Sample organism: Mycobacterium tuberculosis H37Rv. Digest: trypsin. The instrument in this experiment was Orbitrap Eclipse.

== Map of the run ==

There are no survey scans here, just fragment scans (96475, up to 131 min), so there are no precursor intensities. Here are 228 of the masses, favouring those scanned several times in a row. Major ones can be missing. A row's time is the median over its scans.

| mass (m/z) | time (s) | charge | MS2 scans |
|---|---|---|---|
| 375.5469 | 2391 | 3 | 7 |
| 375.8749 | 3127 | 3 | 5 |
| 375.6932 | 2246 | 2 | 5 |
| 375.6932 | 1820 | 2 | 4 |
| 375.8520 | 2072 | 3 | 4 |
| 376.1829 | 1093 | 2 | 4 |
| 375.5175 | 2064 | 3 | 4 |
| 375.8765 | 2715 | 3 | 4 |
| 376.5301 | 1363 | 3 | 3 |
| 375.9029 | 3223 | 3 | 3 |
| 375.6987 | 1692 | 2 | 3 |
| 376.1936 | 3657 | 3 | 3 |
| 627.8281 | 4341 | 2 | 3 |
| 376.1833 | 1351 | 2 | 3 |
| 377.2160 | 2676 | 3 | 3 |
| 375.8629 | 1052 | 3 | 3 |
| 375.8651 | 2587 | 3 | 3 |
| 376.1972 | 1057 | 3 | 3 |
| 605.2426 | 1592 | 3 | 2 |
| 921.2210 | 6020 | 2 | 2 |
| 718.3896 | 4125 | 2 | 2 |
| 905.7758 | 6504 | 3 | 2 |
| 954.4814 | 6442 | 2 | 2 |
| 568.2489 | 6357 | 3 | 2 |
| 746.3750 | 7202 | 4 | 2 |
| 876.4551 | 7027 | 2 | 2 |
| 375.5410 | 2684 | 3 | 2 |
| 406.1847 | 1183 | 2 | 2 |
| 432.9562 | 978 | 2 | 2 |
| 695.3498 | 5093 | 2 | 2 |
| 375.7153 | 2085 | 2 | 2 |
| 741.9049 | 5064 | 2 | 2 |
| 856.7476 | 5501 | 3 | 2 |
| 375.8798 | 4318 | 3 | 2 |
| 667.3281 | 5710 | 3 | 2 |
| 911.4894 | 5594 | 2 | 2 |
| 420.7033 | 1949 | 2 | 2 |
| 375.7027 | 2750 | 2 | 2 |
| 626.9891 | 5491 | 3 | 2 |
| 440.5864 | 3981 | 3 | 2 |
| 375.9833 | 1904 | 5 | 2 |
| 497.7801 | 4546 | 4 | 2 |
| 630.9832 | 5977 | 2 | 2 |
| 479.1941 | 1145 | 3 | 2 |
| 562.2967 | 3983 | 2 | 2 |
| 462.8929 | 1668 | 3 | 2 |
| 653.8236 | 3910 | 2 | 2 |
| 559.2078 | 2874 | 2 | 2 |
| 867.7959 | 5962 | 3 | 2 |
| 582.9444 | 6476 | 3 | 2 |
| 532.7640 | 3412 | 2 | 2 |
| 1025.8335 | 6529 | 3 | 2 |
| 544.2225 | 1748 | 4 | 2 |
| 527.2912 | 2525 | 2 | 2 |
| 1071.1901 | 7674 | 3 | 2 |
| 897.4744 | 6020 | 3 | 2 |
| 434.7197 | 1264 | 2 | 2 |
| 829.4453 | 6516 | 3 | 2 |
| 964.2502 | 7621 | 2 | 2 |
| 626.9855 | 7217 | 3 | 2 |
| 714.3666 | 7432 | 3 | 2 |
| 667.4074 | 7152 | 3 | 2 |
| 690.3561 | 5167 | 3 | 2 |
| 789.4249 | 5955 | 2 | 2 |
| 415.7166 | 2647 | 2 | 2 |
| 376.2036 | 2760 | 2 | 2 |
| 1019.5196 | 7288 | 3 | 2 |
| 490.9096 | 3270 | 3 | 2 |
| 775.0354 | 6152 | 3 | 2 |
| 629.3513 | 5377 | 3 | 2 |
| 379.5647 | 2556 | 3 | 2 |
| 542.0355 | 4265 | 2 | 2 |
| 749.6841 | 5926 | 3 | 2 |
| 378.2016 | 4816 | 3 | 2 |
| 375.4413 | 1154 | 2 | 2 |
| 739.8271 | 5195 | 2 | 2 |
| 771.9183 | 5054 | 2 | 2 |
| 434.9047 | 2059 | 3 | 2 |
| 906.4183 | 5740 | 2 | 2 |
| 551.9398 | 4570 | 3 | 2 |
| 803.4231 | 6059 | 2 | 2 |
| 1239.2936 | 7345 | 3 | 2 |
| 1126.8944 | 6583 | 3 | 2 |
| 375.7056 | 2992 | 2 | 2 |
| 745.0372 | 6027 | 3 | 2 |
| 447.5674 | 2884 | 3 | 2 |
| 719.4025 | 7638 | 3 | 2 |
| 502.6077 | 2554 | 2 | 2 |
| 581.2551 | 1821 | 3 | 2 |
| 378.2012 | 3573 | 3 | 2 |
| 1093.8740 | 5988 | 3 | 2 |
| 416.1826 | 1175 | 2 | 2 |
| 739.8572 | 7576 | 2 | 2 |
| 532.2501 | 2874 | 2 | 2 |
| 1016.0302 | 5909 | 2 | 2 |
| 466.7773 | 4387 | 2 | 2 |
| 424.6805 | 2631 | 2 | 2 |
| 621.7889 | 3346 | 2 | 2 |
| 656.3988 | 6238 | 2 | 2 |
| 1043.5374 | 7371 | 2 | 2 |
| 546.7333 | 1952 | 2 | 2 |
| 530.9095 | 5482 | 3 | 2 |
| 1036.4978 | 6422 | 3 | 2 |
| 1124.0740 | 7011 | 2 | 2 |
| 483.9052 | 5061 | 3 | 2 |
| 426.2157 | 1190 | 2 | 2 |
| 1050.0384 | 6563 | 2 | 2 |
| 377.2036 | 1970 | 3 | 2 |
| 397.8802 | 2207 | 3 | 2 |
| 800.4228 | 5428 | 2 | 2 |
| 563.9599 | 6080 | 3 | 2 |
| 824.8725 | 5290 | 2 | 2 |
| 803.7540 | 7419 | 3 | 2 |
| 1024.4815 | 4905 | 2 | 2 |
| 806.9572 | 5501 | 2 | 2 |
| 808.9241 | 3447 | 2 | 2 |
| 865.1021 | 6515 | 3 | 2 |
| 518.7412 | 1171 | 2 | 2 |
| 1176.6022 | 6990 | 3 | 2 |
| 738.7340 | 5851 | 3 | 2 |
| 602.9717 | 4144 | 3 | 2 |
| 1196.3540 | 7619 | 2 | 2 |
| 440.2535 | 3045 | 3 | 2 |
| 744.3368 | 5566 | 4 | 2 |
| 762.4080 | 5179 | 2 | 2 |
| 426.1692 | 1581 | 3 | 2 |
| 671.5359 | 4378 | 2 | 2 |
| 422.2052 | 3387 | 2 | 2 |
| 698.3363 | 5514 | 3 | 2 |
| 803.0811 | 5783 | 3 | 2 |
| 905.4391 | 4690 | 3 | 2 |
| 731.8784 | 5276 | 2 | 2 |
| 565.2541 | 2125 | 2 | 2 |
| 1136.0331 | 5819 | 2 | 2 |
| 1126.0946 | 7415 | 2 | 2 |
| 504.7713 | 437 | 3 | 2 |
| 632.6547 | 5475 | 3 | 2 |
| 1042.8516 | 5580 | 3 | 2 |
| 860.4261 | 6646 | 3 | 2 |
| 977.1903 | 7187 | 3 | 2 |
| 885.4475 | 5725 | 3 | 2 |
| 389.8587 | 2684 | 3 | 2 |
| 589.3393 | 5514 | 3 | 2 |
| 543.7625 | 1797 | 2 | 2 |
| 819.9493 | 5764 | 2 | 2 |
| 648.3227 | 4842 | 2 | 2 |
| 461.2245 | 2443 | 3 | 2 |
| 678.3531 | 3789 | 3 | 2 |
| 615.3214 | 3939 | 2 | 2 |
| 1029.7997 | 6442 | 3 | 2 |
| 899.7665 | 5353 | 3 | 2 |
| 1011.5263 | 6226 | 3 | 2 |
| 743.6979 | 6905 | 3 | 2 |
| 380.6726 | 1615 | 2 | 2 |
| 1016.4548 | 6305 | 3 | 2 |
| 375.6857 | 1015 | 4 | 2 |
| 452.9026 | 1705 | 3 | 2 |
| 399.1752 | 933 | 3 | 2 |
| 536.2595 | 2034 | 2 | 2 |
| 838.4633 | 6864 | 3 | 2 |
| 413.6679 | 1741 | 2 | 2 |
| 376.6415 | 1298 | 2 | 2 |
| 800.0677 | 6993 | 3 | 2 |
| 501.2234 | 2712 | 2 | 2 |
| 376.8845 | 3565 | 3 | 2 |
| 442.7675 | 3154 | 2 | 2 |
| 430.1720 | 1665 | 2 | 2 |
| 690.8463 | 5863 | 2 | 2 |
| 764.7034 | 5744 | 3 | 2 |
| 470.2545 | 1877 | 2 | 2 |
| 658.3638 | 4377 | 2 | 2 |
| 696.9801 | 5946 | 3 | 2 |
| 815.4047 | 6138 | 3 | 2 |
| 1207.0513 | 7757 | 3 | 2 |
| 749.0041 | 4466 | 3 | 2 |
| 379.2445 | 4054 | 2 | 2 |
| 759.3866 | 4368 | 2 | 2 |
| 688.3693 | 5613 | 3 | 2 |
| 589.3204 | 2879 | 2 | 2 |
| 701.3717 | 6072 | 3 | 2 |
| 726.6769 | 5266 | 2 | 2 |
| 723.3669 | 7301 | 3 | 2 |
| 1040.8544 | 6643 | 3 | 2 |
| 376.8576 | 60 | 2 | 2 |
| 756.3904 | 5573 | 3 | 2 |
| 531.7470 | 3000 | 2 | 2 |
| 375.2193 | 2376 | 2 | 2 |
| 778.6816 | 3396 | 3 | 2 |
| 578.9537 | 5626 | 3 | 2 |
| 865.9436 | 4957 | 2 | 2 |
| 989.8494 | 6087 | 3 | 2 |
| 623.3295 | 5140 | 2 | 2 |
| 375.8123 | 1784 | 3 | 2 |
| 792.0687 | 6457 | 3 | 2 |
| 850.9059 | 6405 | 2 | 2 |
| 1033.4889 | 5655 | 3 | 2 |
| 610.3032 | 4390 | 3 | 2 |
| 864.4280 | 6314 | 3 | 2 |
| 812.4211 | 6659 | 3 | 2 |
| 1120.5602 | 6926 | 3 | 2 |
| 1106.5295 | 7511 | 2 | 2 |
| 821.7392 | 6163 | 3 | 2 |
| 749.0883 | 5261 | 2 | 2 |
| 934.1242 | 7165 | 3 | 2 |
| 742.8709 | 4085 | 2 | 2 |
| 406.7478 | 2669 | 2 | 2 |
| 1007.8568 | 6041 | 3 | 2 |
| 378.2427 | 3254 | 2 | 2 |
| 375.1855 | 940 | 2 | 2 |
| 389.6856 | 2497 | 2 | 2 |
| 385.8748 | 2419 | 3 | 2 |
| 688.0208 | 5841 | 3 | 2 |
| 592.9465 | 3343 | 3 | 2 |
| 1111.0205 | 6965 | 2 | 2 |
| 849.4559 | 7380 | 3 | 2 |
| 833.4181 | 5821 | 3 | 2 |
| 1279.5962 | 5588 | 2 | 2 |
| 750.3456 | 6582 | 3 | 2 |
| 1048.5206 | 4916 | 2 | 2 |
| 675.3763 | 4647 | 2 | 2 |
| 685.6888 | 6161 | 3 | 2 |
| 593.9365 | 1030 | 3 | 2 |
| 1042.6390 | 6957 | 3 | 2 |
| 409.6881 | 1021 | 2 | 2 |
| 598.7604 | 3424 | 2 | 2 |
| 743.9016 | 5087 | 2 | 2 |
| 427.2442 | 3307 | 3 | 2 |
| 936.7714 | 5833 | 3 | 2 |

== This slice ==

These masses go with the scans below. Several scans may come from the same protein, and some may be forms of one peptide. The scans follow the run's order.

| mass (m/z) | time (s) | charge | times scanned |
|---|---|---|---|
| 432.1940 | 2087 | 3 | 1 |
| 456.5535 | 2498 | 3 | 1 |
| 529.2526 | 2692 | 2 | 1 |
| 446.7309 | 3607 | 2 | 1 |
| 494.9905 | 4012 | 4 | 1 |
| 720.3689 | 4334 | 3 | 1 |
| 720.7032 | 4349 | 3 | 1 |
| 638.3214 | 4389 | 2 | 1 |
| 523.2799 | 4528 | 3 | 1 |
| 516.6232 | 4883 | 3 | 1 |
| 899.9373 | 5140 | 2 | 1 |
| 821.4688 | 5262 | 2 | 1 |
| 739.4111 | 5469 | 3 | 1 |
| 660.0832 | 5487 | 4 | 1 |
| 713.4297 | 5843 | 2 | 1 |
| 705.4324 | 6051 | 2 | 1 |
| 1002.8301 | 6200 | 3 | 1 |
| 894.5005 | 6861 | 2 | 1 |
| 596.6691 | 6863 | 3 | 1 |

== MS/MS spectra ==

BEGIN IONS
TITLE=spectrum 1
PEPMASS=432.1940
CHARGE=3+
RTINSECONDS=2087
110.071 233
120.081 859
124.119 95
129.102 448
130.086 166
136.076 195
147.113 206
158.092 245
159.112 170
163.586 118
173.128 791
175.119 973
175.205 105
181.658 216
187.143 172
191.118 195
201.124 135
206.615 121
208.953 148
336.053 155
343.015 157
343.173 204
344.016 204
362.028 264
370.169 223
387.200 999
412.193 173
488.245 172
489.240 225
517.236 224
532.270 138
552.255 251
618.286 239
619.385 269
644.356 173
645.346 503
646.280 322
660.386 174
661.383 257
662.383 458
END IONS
Sequence: RADSSEFDPDR
Confidence: firm, 99%
Source protein: Peptide chaperone MftB (mftB, P95038)
Fragment ions:
m/z 120.081: Imm-F
m/z 158.092: y1-NH3
m/z 175.119: y1
m/z 343.173: b3
m/z 370.169: y3-NH3
m/z 387.200: y3
m/z 412.193: b4-H2O
m/z 489.240: a5
m/z 517.236: b5
m/z 618.286: a6
m/z 646.280: b6

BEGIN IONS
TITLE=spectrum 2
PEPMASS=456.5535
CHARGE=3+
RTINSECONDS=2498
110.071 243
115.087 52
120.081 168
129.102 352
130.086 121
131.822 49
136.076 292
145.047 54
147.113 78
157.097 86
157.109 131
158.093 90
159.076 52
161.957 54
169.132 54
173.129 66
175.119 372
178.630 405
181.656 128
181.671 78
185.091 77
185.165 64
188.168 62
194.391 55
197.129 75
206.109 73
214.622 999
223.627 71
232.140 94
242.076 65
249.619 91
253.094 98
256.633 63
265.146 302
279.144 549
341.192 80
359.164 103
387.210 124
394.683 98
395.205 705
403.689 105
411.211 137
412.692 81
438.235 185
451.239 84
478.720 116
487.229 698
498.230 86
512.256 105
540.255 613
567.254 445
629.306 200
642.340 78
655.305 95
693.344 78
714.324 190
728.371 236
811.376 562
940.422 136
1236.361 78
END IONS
Sequence: RRDEPFGDYGR
Confidence: firm, 99%
Source protein: Possible enoyl-CoA hydratase EchA4 (Enoyl hydrase) (Unsaturated acyl-CoA hydratase) (Crotonase) (echA4, I6Y8F2)
Fragment ions:
m/z 120.081: Imm-F
m/z 136.076: Imm-Y
m/z 157.109: b2(2+)
m/z 158.093: y1-NH3
m/z 175.119: y1
m/z 206.109: b3-NH3(2+)
m/z 214.622: b3(2+)
m/z 232.140: y2
m/z 279.144: b4(2+)
m/z 395.205: y3
m/z 411.211: b3-NH3
m/z 478.720: b8-NH3(2+)
m/z 487.229: b8(2+)
m/z 498.230: RDEP internal
m/z 540.255: b4-NH3
m/z 567.254: y5
m/z 714.324: y6
m/z 811.376: y7
m/z 940.422: y8

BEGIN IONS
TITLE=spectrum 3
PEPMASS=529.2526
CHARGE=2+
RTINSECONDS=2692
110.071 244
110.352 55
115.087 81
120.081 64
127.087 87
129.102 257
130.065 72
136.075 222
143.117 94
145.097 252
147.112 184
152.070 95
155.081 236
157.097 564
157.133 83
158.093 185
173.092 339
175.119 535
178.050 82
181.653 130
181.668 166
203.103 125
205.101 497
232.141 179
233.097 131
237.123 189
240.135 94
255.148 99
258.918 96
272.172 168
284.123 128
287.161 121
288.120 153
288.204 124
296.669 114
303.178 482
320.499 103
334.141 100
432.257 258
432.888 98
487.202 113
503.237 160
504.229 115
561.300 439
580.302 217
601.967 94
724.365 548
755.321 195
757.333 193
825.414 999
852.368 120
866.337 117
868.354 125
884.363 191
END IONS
Sequence: TMTYEVTGR
Confidence: firm, 99%
Source protein: Possible enoyl-CoA hydratase EchA4 (Enoyl hydrase) (Unsaturated acyl-CoA hydratase) (Crotonase) (echA4, I6Y8F2)
Fragment ions:
m/z 136.075: Imm-Y
m/z 158.093: y1-NH3
m/z 175.119: y1
m/z 205.101: a2
m/z 232.141: y2
m/z 233.097: b2
m/z 334.141: b3
m/z 432.257: y4
m/z 561.300: y5
m/z 724.365: y6
m/z 825.414: y7

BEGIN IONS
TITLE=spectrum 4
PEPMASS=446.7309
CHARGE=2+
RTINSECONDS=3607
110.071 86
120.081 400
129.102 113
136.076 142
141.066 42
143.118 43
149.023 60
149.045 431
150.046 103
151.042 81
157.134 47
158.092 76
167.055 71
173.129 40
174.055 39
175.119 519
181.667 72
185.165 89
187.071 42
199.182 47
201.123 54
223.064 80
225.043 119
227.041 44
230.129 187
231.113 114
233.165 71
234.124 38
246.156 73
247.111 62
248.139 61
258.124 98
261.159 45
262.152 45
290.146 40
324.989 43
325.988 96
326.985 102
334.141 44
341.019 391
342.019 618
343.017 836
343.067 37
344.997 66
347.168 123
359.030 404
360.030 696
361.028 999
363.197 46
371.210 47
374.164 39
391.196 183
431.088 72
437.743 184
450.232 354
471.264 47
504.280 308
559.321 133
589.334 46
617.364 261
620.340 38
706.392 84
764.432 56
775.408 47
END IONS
Sequence: ADFLVGDR
Confidence: good, 90%
Source protein: DUF779 domain-containing protein (Rv0459, O53744)
Fragment ions:
m/z 120.081: Imm-F
m/z 158.092: y1-NH3
m/z 175.119: y1
m/z 187.071: b2
m/z 290.146: y2
m/z 334.141: b3
m/z 347.168: y3
m/z 559.321: y5
m/z 706.392: y6
Probably mixed in: QFIITDR [z=2] - y3 391.196, y4 504.280, y5 617.364, y6 764.432

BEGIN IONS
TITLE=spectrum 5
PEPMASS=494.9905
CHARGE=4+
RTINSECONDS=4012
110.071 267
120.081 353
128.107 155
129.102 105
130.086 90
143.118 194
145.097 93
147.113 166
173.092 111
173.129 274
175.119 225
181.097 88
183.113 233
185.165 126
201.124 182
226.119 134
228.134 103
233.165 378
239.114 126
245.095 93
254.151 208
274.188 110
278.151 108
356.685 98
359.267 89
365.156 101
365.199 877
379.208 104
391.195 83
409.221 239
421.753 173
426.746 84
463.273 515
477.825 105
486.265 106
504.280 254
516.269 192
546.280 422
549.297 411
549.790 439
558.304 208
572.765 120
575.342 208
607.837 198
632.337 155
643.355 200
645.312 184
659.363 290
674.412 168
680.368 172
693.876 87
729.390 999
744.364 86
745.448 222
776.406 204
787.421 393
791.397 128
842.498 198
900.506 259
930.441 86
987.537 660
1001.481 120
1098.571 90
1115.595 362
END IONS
Sequence: HTPEGHAFVADAVEHGFR
Confidence: good, 90%
Source protein: Possible enoyl-CoA hydratase EchA4 (Enoyl hydrase) (Unsaturated acyl-CoA hydratase) (Crotonase) (echA4, I6Y8F2)
Fragment ions:
m/z 110.071: Imm-H
m/z 120.081: Imm-F
m/z 175.119: y1
m/z 239.114: b2
m/z 379.208: y3
m/z 516.269: y4
m/z 572.765: b11-H2O(2+)
m/z 645.312: y5
m/z 930.441: y8
m/z 1001.481: y9
Probably mixed in: M(ox)PAVTDLVK [z=2] - y1 147.113, b2 245.095, y3 359.267, y5 575.342, y6 674.412, b7 744.364, y7 745.448, y8 842.498

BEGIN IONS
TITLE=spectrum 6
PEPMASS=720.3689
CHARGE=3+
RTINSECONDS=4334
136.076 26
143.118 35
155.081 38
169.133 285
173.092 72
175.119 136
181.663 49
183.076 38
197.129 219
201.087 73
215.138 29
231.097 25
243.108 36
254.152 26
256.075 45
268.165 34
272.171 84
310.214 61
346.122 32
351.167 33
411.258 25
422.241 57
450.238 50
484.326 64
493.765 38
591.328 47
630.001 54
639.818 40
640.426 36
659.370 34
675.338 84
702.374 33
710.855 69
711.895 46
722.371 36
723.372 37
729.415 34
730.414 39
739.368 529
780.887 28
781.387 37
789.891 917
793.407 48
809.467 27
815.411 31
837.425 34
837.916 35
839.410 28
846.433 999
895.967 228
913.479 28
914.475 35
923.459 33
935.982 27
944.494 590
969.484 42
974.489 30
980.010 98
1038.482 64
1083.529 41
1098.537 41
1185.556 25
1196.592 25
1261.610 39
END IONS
Sequence: EAAPVITGAAYEC(cam)GERPLVR
Confidence: firm, 99%
Source protein: DUF779 domain-containing protein (Rv0459, O53744)
Fragment ions:
m/z 136.076: Imm-Y
m/z 169.133: PV-CO internal
m/z 173.092: a2
m/z 175.119: y1
m/z 183.076: b2-H2O
m/z 197.129: PV internal
m/z 201.087: b2
m/z 215.138: IT internal
m/z 268.165: APV internal
m/z 310.214: PVI internal
m/z 351.167: b4-H2O
m/z 411.258: PVIT internal
m/z 450.238: b5-H2O
m/z 484.326: y4
m/z 493.765: y8(2+)
m/z 630.001: y17(3+)
m/z 639.818: y10(2+)
m/z 640.426: y5
m/z 675.338: y11(2+)
m/z 710.855: y12(2+)
m/z 739.368: y13(2+)
m/z 780.887: y14-H2O(2+)
m/z 781.387: y14-H2O(2+)+i
m/z 789.891: y14(2+)
m/z 809.467: y7-NH3
m/z 837.425: y15-H2O(2+)
m/z 837.916: y15-NH3(2+)
m/z 846.433: y15(2+)
m/z 895.967: y16(2+)
m/z 935.982: y17-NH3(2+)
m/z 944.494: y17(2+)
m/z 980.010: y18(2+)
m/z 1098.537: y9-NH3
m/z 1261.610: y10-NH3

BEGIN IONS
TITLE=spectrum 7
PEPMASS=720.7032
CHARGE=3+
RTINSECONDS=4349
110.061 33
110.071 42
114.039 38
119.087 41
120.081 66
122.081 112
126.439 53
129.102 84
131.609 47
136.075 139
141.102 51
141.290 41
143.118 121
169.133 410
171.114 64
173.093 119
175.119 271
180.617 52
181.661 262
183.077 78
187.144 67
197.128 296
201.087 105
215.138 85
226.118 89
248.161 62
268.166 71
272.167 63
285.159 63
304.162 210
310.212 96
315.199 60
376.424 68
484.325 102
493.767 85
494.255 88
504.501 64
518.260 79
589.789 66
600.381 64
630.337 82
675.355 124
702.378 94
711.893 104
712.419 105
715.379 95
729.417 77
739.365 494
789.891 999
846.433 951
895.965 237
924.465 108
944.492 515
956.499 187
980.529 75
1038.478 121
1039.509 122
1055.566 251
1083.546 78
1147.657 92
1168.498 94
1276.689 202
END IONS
Sequence: EAAPVITGAAYEC(cam)GERPLVR with an M+1 precursor
Confidence: good, 90%
Source protein: DUF779 domain-containing protein (Rv0459, O53744)
Fragment ions:
m/z 136.075: Imm-Y
m/z 169.133: PV-CO internal
m/z 173.093: a2
m/z 175.119: y1
m/z 183.077: b2-H2O
m/z 187.144: IT-CO internal
m/z 197.128: PV internal
m/z 201.087: b2
m/z 215.138: IT internal
m/z 268.166: APV internal
m/z 310.212: PVI internal
m/z 484.325: y4
m/z 493.767: y8(2+)
m/z 739.365: y13(2+)
m/z 789.891: y14(2+)
m/z 846.433: y15(2+)
m/z 895.965: y16(2+)
m/z 944.492: y17(2+)

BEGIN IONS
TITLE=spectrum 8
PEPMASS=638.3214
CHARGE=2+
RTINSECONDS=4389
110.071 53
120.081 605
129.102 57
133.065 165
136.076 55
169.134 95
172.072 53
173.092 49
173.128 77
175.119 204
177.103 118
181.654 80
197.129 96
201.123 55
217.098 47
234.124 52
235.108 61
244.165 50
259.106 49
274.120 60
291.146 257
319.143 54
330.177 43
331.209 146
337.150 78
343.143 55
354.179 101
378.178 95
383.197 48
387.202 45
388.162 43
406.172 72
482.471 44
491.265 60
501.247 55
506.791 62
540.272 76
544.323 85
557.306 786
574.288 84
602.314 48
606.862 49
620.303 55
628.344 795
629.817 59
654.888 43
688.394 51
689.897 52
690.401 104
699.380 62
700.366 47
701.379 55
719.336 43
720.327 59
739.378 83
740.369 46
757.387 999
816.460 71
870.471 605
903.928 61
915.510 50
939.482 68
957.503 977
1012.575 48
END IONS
Sequence: GGGFSLEAPEGVR
Confidence: firm, 99%
Source protein: DUF779 domain-containing protein (Rv0459, O53744)
Fragment ions:
m/z 120.081: Imm-F
m/z 172.072: b3
m/z 173.128: SL-CO internal
m/z 175.119: y1
m/z 201.123: SL internal
m/z 217.098: FS-H2O internal
m/z 235.108: FS internal
m/z 291.146: a4
m/z 319.143: b4
m/z 331.209: y3
m/z 378.178: a5
m/z 388.162: b5-H2O
m/z 406.172: b5
m/z 501.247: b6-H2O
m/z 557.306: y5
m/z 628.344: y6
m/z 719.336: b8
m/z 739.378: y7-H2O
m/z 757.387: y7
m/z 870.471: y8
m/z 957.503: y9

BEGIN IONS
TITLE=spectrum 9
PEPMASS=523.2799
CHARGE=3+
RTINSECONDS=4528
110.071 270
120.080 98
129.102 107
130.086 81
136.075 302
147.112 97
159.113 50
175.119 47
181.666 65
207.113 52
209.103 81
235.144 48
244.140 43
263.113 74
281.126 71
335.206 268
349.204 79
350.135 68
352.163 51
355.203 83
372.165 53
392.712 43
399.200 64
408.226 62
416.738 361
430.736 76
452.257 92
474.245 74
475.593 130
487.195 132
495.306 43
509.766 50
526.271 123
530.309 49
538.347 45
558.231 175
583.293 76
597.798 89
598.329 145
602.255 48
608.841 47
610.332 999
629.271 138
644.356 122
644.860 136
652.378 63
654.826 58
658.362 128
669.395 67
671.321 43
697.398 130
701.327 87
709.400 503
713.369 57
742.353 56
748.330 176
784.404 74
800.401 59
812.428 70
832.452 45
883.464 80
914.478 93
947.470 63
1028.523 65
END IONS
Sequence: (ac)-THAIRPVDFDNLK
Confidence: firm, 99%
Source protein: Possible enoyl-CoA hydratase EchA4 (Enoyl hydrase) (Unsaturated acyl-CoA hydratase) (Crotonase) (echA4, I6Y8F2)
Fragment ions:
m/z 110.071: Imm-H
m/z 120.080: Imm-F
m/z 129.102: y1-H2O
m/z 130.086: y1-NH3
m/z 147.112: y1
m/z 263.113: b2-H2O
m/z 281.126: b2
m/z 352.163: b3
m/z 474.245: y8(2+)
m/z 475.593: y12(3+)
m/z 597.798: b10(2+)
m/z 608.841: y10(2+)
m/z 644.356: y11(2+)
m/z 644.860: y11(2+)+i
m/z 654.826: b11(2+)
m/z 914.478: b8-H2O
m/z 947.470: y8
Probably mixed in: GRIPADVIDAYHAAT [z=3] - y4 399.200, b5 495.306, b6 610.332, b7 709.400, y7 748.330

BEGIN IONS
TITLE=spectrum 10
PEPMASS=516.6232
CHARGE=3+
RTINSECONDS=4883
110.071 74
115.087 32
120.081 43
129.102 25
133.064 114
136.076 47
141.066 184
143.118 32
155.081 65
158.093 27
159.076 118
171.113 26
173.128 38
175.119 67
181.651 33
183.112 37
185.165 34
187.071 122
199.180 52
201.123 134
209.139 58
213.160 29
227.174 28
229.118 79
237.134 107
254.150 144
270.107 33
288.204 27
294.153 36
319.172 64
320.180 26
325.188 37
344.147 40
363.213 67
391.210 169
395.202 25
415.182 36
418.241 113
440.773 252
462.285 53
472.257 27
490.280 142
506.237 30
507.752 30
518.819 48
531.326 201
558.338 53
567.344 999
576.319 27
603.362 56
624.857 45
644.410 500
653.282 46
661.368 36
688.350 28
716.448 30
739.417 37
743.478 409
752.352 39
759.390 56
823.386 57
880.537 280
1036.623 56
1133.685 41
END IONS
Sequence: ADLDPGVHVILVSGR
Confidence: firm, 99%
Source protein: Possible enoyl-CoA hydratase EchA4 (Enoyl hydrase) (Unsaturated acyl-CoA hydratase) (Crotonase) (echA4, I6Y8F2)
Fragment ions:
m/z 110.071: Imm-H
m/z 155.081: PG internal
m/z 158.093: y1-NH3
m/z 159.076: a2
m/z 175.119: y1
m/z 185.165: VI-CO internal
m/z 187.071: b2
m/z 199.180: IL-CO internal
m/z 201.123: DL-CO internal
m/z 209.139: VH-CO internal
m/z 213.160: VI internal
m/z 227.174: IL internal
m/z 229.118: DL internal
m/z 237.134: VH internal
m/z 254.150: PGV internal
m/z 270.107: DPG internal
m/z 319.172: y3
m/z 344.147: DLD internal
m/z 391.210: PGVH internal
m/z 415.182: b4
m/z 418.241: y4
m/z 440.773: y8(2+)
m/z 490.280: PGVHV internal
m/z 518.819: y10(2+)
m/z 531.326: y5
m/z 558.338: y11-H2O(2+)
m/z 567.344: y11(2+)
m/z 603.362: PGVHVI internal
m/z 624.857: y12(2+)
m/z 644.410: y6
m/z 743.478: y7
m/z 880.537: y8
m/z 1036.623: y10
m/z 1133.685: y11

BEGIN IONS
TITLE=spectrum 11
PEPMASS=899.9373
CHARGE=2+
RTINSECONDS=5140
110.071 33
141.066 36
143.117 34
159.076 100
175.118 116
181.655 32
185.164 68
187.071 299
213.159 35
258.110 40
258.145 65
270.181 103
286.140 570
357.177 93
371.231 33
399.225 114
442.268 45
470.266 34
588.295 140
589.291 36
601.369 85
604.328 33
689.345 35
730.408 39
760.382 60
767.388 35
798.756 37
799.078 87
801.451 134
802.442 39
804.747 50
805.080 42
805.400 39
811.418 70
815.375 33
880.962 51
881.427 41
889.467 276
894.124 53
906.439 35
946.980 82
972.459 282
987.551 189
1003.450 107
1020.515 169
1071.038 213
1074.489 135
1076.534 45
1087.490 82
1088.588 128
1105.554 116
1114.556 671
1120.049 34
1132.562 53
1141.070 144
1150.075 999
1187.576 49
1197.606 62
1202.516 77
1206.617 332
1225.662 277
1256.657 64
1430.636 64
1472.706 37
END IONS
Sequence: GLVVDLDDPDATPGVC(cam)R
Confidence: good, 90%
Source protein: DUF779 domain-containing protein (Rv0459, O53744)
Fragment ions:
m/z 143.117: a2
m/z 175.118: y1
m/z 270.181: b3
m/z 588.295: y5
m/z 689.345: y6
m/z 760.382: y7
m/z 972.459: y9
m/z 1087.490: y10
m/z 1202.516: y11
m/z 1430.636: y13
Probably mixed in: GEVIASTFDRPPSDHTSVAELAIER [z=3] - b2 187.071, b3 286.140, b4 399.225, b5 470.266, y5 601.369, y6 730.408, y7 801.451, y9 987.551, y11 1225.662, b14 1472.706

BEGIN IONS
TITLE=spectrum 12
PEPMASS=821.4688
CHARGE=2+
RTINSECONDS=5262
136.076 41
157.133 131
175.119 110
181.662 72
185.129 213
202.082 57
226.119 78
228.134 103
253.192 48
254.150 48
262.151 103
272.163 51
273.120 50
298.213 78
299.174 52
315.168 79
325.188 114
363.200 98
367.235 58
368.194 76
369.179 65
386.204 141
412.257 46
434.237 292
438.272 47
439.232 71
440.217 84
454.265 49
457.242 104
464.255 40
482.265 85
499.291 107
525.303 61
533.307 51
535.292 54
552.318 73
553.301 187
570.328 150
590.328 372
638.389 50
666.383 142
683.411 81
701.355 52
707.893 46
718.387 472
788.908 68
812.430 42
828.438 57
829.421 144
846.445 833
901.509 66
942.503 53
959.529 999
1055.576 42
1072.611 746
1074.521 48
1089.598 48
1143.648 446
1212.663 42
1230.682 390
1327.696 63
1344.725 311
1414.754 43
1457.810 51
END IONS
Sequence: LALNSALLQQGVATSR
Confidence: firm, 99%
Source protein: Possible enoyl-CoA hydratase EchA4 (Enoyl hydrase) (Unsaturated acyl-CoA hydratase) (Crotonase) (echA4, I6Y8F2)
Fragment ions:
m/z 157.133: a2
m/z 175.119: y1
m/z 185.129: b2
m/z 202.082: NS internal
m/z 228.134: LN internal
m/z 254.150: SAL-H2O internal
m/z 262.151: y2
m/z 272.163: SAL internal
m/z 273.120: NSA internal
m/z 298.213: b3
m/z 299.174: ALN internal
m/z 315.168: LNS internal
m/z 363.200: y3
m/z 386.204: ALNS internal
m/z 412.257: b4
m/z 434.237: y4
m/z 482.265: b5-NH3
m/z 499.291: b5
m/z 533.307: y5
m/z 552.318: b6-H2O
m/z 553.301: b6-NH3
m/z 570.328: b6
m/z 590.328: y6
m/z 666.383: b7-NH3
m/z 683.411: b7
m/z 701.355: y7-NH3
m/z 718.387: y7
m/z 828.438: y8-H2O
m/z 829.421: y8-NH3
m/z 846.445: y8
m/z 942.503: y9-NH3
m/z 959.529: y9
m/z 1072.611: y10
m/z 1143.648: y11
m/z 1212.663: y12-H2O
m/z 1230.682: y12
m/z 1327.696: y13-NH3
m/z 1344.725: y13
m/z 1457.810: y14

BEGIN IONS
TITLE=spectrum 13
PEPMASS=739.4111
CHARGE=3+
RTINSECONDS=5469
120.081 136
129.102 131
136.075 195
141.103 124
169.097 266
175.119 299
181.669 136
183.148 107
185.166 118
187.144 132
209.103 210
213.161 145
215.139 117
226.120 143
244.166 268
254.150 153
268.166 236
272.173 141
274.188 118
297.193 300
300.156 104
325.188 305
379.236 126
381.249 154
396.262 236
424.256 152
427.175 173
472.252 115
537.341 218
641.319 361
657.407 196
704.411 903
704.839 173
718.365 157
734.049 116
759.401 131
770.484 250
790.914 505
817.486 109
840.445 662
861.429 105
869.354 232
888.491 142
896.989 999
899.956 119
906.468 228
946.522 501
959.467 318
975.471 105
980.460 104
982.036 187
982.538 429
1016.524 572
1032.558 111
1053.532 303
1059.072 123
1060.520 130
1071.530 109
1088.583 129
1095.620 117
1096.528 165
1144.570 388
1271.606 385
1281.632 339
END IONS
Sequence: VGPAVLVVTVHQGQNEAAALSR
Confidence: good, 90%
Source protein: Possible membrane-anchored thioredoxin-like protein (Thiol-disulfide interchange related protein) (Rv3673c, I6YGW6)
Fragment ions:
m/z 129.102: a2
m/z 141.103: PA-CO internal
m/z 169.097: PA internal
m/z 175.119: y1
m/z 185.166: VL-CO internal
m/z 213.161: VL internal
m/z 226.120: GPA internal
m/z 254.150: b3
m/z 268.166: PAV internal
m/z 297.193: a4
m/z 325.188: b4
m/z 381.249: PAVL internal
m/z 396.262: a5
m/z 424.256: b5
m/z 537.341: b6
m/z 641.319: y12(2+)
m/z 790.914: y15(2+)
m/z 840.445: y16(2+)
m/z 896.989: y17(2+)
m/z 946.522: y18(2+)
m/z 982.036: y19(2+)
m/z 982.538: y19(2+)+i
m/z 1059.072: y21(2+)
m/z 1144.570: y11
m/z 1281.632: y12

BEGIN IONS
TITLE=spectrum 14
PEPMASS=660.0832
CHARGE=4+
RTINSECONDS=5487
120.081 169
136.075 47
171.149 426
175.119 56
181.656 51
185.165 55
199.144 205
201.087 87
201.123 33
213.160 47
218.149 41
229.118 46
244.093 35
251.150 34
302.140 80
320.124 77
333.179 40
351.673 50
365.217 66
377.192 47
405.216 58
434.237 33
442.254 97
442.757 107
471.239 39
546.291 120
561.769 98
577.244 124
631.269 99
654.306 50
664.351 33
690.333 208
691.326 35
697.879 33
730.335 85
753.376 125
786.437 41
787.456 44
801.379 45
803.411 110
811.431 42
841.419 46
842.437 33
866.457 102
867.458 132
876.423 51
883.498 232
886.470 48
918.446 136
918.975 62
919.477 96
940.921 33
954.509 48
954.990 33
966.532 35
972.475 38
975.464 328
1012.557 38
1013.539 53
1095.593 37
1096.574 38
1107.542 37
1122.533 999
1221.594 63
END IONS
Sequence: IHGYC(cam)VAGGTDIALHADQVIAAADAK
Confidence: good, 90%
Source protein: Possible enoyl-CoA hydratase EchA4 (Enoyl hydrase) (Unsaturated acyl-CoA hydratase) (Crotonase) (echA4, I6Y8F2)
Fragment ions:
m/z 136.075: Imm-Y
m/z 201.123: y2-NH3
m/z 218.149: y2
m/z 251.150: b2
m/z 333.179: y3
m/z 471.239: b4
m/z 546.291: y6
m/z 631.269: b5
m/z 730.335: b6
m/z 801.379: b7
m/z 811.431: y16(2+)
m/z 876.423: b17(2+)
m/z 918.975: y19(2+)
m/z 919.477: y19(2+)+i
m/z 954.509: y20(2+)
Probably mixed in: VVFGDILDEEGK [z=2] - b2 199.144, y6 690.333, y8 918.446, y9 975.464, y10 1122.533

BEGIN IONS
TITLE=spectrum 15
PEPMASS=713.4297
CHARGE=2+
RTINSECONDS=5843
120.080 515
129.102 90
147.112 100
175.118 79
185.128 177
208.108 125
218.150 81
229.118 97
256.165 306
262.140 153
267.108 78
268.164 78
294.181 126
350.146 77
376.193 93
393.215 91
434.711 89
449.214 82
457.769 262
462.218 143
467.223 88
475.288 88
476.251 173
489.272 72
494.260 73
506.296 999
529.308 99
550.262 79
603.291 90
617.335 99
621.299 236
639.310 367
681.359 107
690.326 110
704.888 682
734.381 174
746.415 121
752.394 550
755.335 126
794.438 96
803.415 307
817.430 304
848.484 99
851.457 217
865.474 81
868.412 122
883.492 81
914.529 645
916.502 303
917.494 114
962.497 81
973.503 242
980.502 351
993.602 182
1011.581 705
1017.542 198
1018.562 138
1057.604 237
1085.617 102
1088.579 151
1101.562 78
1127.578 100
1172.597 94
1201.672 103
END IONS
Sequence: IAALPVNQLIM(ox)VK
Confidence: firm, 99%
Source protein: Possible enoyl-CoA hydratase EchA4 (Enoyl hydrase) (Unsaturated acyl-CoA hydratase) (Crotonase) (echA4, I6Y8F2)
Fragment ions:
m/z 129.102: y1-H2O
m/z 147.112: y1
m/z 185.128: b2
m/z 256.165: b3
m/z 393.215: y3
m/z 489.272: y4-NH3
m/z 506.296: y4
m/z 529.308: y9(2+)
m/z 993.602: y9-CH4SO
m/z 1057.604: y9
Probably mixed in: EHTVTAIVEFPPAGTLSGIAK [z=3] - y2 218.150, b2 267.108, b4 467.223, y5 475.288, b6 639.310, b7 752.394, b8 851.457, y10 914.529, b9 980.502, y11 1011.581

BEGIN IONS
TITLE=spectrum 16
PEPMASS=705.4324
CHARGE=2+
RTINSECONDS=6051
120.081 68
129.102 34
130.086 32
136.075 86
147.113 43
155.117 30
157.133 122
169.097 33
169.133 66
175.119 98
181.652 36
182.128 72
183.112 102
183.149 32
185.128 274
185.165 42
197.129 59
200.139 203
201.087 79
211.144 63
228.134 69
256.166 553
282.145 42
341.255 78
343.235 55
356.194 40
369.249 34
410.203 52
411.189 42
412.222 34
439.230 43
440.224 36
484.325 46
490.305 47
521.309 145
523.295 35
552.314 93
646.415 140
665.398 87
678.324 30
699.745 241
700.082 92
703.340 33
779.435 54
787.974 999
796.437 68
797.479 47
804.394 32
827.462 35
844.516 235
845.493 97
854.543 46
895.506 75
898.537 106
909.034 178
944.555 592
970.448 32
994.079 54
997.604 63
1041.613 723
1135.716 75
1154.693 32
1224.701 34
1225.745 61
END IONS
Relative to scan 15, the neutral mass is about 15.99 Da lighter. The peaks in common include scan 15's b2, b3 and y1. Shifted by that mass, divided by the ion's charge: that scan's y4 to 490.305, y9 to 1041.613, y9(2+) to 521.309.
Sequence: IAALPVNQLIMVK
Confidence: firm, 99%
Source protein: Possible enoyl-CoA hydratase EchA4 (Enoyl hydrase) (Unsaturated acyl-CoA hydratase) (Crotonase) (echA4, I6Y8F2)
Fragment ions:
m/z 129.102: y1-H2O
m/z 130.086: y1-NH3
m/z 147.113: y1
m/z 157.133: a2
m/z 185.128: b2
m/z 256.166: b3
m/z 341.255: a4
m/z 356.194: NQL internal
m/z 369.249: b4
m/z 439.230: PVNQ internal
m/z 490.305: y4
m/z 521.309: y9(2+)
m/z 552.314: PVNQL internal
m/z 665.398: PVNQLI internal
m/z 845.493: y7
m/z 944.555: y8
m/z 1041.613: y9
m/z 1154.693: y10

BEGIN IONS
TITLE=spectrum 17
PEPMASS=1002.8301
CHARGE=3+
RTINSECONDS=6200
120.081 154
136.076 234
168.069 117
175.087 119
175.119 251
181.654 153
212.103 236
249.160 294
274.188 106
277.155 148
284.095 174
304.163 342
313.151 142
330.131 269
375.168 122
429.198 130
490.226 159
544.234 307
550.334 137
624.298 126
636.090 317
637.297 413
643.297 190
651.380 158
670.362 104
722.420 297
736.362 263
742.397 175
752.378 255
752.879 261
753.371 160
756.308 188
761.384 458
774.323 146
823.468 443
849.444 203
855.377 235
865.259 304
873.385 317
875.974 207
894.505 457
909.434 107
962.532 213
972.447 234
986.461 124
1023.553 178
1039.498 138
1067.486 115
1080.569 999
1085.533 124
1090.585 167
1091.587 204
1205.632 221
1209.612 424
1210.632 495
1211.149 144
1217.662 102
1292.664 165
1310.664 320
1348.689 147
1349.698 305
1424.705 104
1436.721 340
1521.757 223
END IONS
Sequence: VDDVDVTEVIIATDPNTEGEATATYLVR
Confidence: firm, 99%
Source protein: Recombination protein RecR (recR, P9WHI3)
Fragment ions:
m/z 136.076: Imm-Y
m/z 175.119: y1
m/z 212.103: PN internal
m/z 274.188: y2
m/z 313.151: PNT internal
m/z 330.131: b3
m/z 429.198: b4
m/z 544.234: b5
m/z 550.334: y4
m/z 643.297: b6
m/z 651.380: y5
m/z 722.420: y6
m/z 752.378: y14-H2O(2+)
m/z 752.879: y14-NH3(2+)
m/z 761.384: y14(2+)
m/z 823.468: y7
m/z 855.377: b8-H2O
m/z 873.385: b8
m/z 894.505: y8
m/z 972.447: b9
m/z 1023.553: y9
m/z 1080.569: y10
m/z 1085.533: b10
m/z 1209.612: y11
m/z 1292.664: y12-H2O
m/z 1310.664: y12
m/z 1424.705: y13
m/z 1521.757: y14
Probably mixed in: YLSGFSGSNGALLVFADER [z=2] - b2 277.155, y2 304.163, y4 490.226, y5 637.297, y6 736.362, y7 849.444, y8 962.532, y10 1090.585, y13 1348.689

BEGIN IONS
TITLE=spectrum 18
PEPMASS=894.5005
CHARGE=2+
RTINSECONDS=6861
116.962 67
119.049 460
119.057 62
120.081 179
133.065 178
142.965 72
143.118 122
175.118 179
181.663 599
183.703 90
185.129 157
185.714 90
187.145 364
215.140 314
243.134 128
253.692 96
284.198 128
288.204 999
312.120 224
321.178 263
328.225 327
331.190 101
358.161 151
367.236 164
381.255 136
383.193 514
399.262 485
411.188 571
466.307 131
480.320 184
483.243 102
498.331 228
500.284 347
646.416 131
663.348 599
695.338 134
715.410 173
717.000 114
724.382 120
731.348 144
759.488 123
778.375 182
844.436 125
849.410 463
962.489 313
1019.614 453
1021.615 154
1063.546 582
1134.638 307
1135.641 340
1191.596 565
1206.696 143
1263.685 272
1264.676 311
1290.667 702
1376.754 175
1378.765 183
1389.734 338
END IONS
Sequence: TILAVVQTLADYPDIR
Confidence: firm, 99%
Source protein: Peptide chaperone MftB (mftB, P95038)
Fragment ions:
m/z 175.118: y1
m/z 185.129: LA internal
m/z 187.145: a2
m/z 215.140: b2
m/z 284.198: LAV internal
m/z 288.204: y2
m/z 328.225: b3
m/z 381.255: b4-H2O
m/z 399.262: b4
m/z 480.320: b5-H2O
m/z 498.331: b5
m/z 500.284: y4
m/z 663.348: y5
m/z 778.375: y6
m/z 849.410: y7
m/z 962.489: y8
m/z 1063.546: y9
m/z 1191.596: y10
m/z 1290.667: y11
m/z 1389.734: y12

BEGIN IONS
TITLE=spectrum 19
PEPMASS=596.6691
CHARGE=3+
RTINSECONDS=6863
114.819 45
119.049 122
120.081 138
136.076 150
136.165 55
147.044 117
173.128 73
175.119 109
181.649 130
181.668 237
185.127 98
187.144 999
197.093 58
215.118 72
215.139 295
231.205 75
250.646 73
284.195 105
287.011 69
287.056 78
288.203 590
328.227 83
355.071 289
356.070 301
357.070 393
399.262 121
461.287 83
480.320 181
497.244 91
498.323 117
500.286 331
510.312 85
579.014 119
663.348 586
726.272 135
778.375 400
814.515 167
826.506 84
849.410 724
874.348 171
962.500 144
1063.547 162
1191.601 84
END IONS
Same neutral mass as scan 18, at another charge and at about the same time. Shared peaks include scan 18's y2, y4, y5, y6, y7, y8, y9 and y10.
Sequence: TILAVVQTLADYPDIR
Confidence: firm, 99%
Source protein: Peptide chaperone MftB (mftB, P95038)
Fragment ions:
m/z 136.076: Imm-Y
m/z 175.119: y1
m/z 185.127: LA internal
m/z 187.144: a2
m/z 215.139: b2
m/z 250.646: y4(2+)
m/z 284.195: LAV internal
m/z 288.203: y2
m/z 328.227: b3
m/z 399.262: b4
m/z 480.320: b5-H2O
m/z 498.323: b5
m/z 500.286: y4
m/z 663.348: y5
m/z 778.375: y6
m/z 826.506: b8
m/z 849.410: y7
m/z 962.500: y8
m/z 1063.547: y9
m/z 1191.601: y10

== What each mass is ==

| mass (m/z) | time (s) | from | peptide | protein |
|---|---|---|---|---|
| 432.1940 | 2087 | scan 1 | RADSSEFDPDR | mftB |
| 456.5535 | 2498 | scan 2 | RRDEPFGDYGR | echA4 |
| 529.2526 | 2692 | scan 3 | TMTYEVTGR | echA4 |
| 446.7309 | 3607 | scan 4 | ADFLVGDR | DUF779 domain-containing protein (O53744) |
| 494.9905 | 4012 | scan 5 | HTPEGHAFVADAVEHGFR | echA4 |
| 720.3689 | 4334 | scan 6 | EAAPVITGAAYEC(cam)GERPLVR | DUF779 domain-containing protein (O53744) |
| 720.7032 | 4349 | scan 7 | EAAPVITGAAYEC(cam)GERPLVR with an M+1 precursor | DUF779 domain-containing protein (O53744) |
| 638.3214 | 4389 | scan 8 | GGGFSLEAPEGVR | DUF779 domain-containing protein (O53744) |
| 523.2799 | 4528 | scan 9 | (ac)-THAIRPVDFDNLK | echA4 |
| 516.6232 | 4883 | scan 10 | ADLDPGVHVILVSGR | echA4 |
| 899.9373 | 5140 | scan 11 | GLVVDLDDPDATPGVC(cam)R | DUF779 domain-containing protein (O53744) |
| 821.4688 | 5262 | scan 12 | LALNSALLQQGVATSR | echA4 |
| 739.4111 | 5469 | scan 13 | VGPAVLVVTVHQGQNEAAALSR | Possible membrane-anchored thioredoxin-like protein (Thiol-disulfide interchange related protein) (I6YGW6) |
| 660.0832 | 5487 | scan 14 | IHGYC(cam)VAGGTDIALHADQVIAAADAK | echA4 |
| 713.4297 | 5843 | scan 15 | IAALPVNQLIM(ox)VK | echA4 |
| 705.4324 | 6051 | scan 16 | IAALPVNQLIMVK | echA4 |
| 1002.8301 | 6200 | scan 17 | VDDVDVTEVIIATDPNTEGEATATYLVR | recR |
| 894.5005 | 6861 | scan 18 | TILAVVQTLADYPDIR | mftB |
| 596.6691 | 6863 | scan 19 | TILAVVQTLADYPDIR | mftB |

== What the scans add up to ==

- Scans 1, 18 and 19: 2 peptides of Peptide chaperone MftB (mftB, P95038). These scans cover residues 15-25 and 59-74 of its 109 residues.
- Scans 2, 3, 5, 9, 10, 12, 14, 15 and 16: 8 peptides of Possible enoyl-CoA hydratase EchA4 (Enoyl hydrase) (Unsaturated acyl-CoA hydratase) (Crotonase) (echA4, I6Y8F2). These scans cover residues 2-23, 53-67, 143-168, 235-263, 275-292 and 297-307 of its 312 residues.
- Scans 4, 6, 7, 8 and 11: 4 peptides of DUF779 domain-containing protein (Rv0459, O53744). These scans cover residues 47-54, 94-106 and 123-159 of its 163 residues.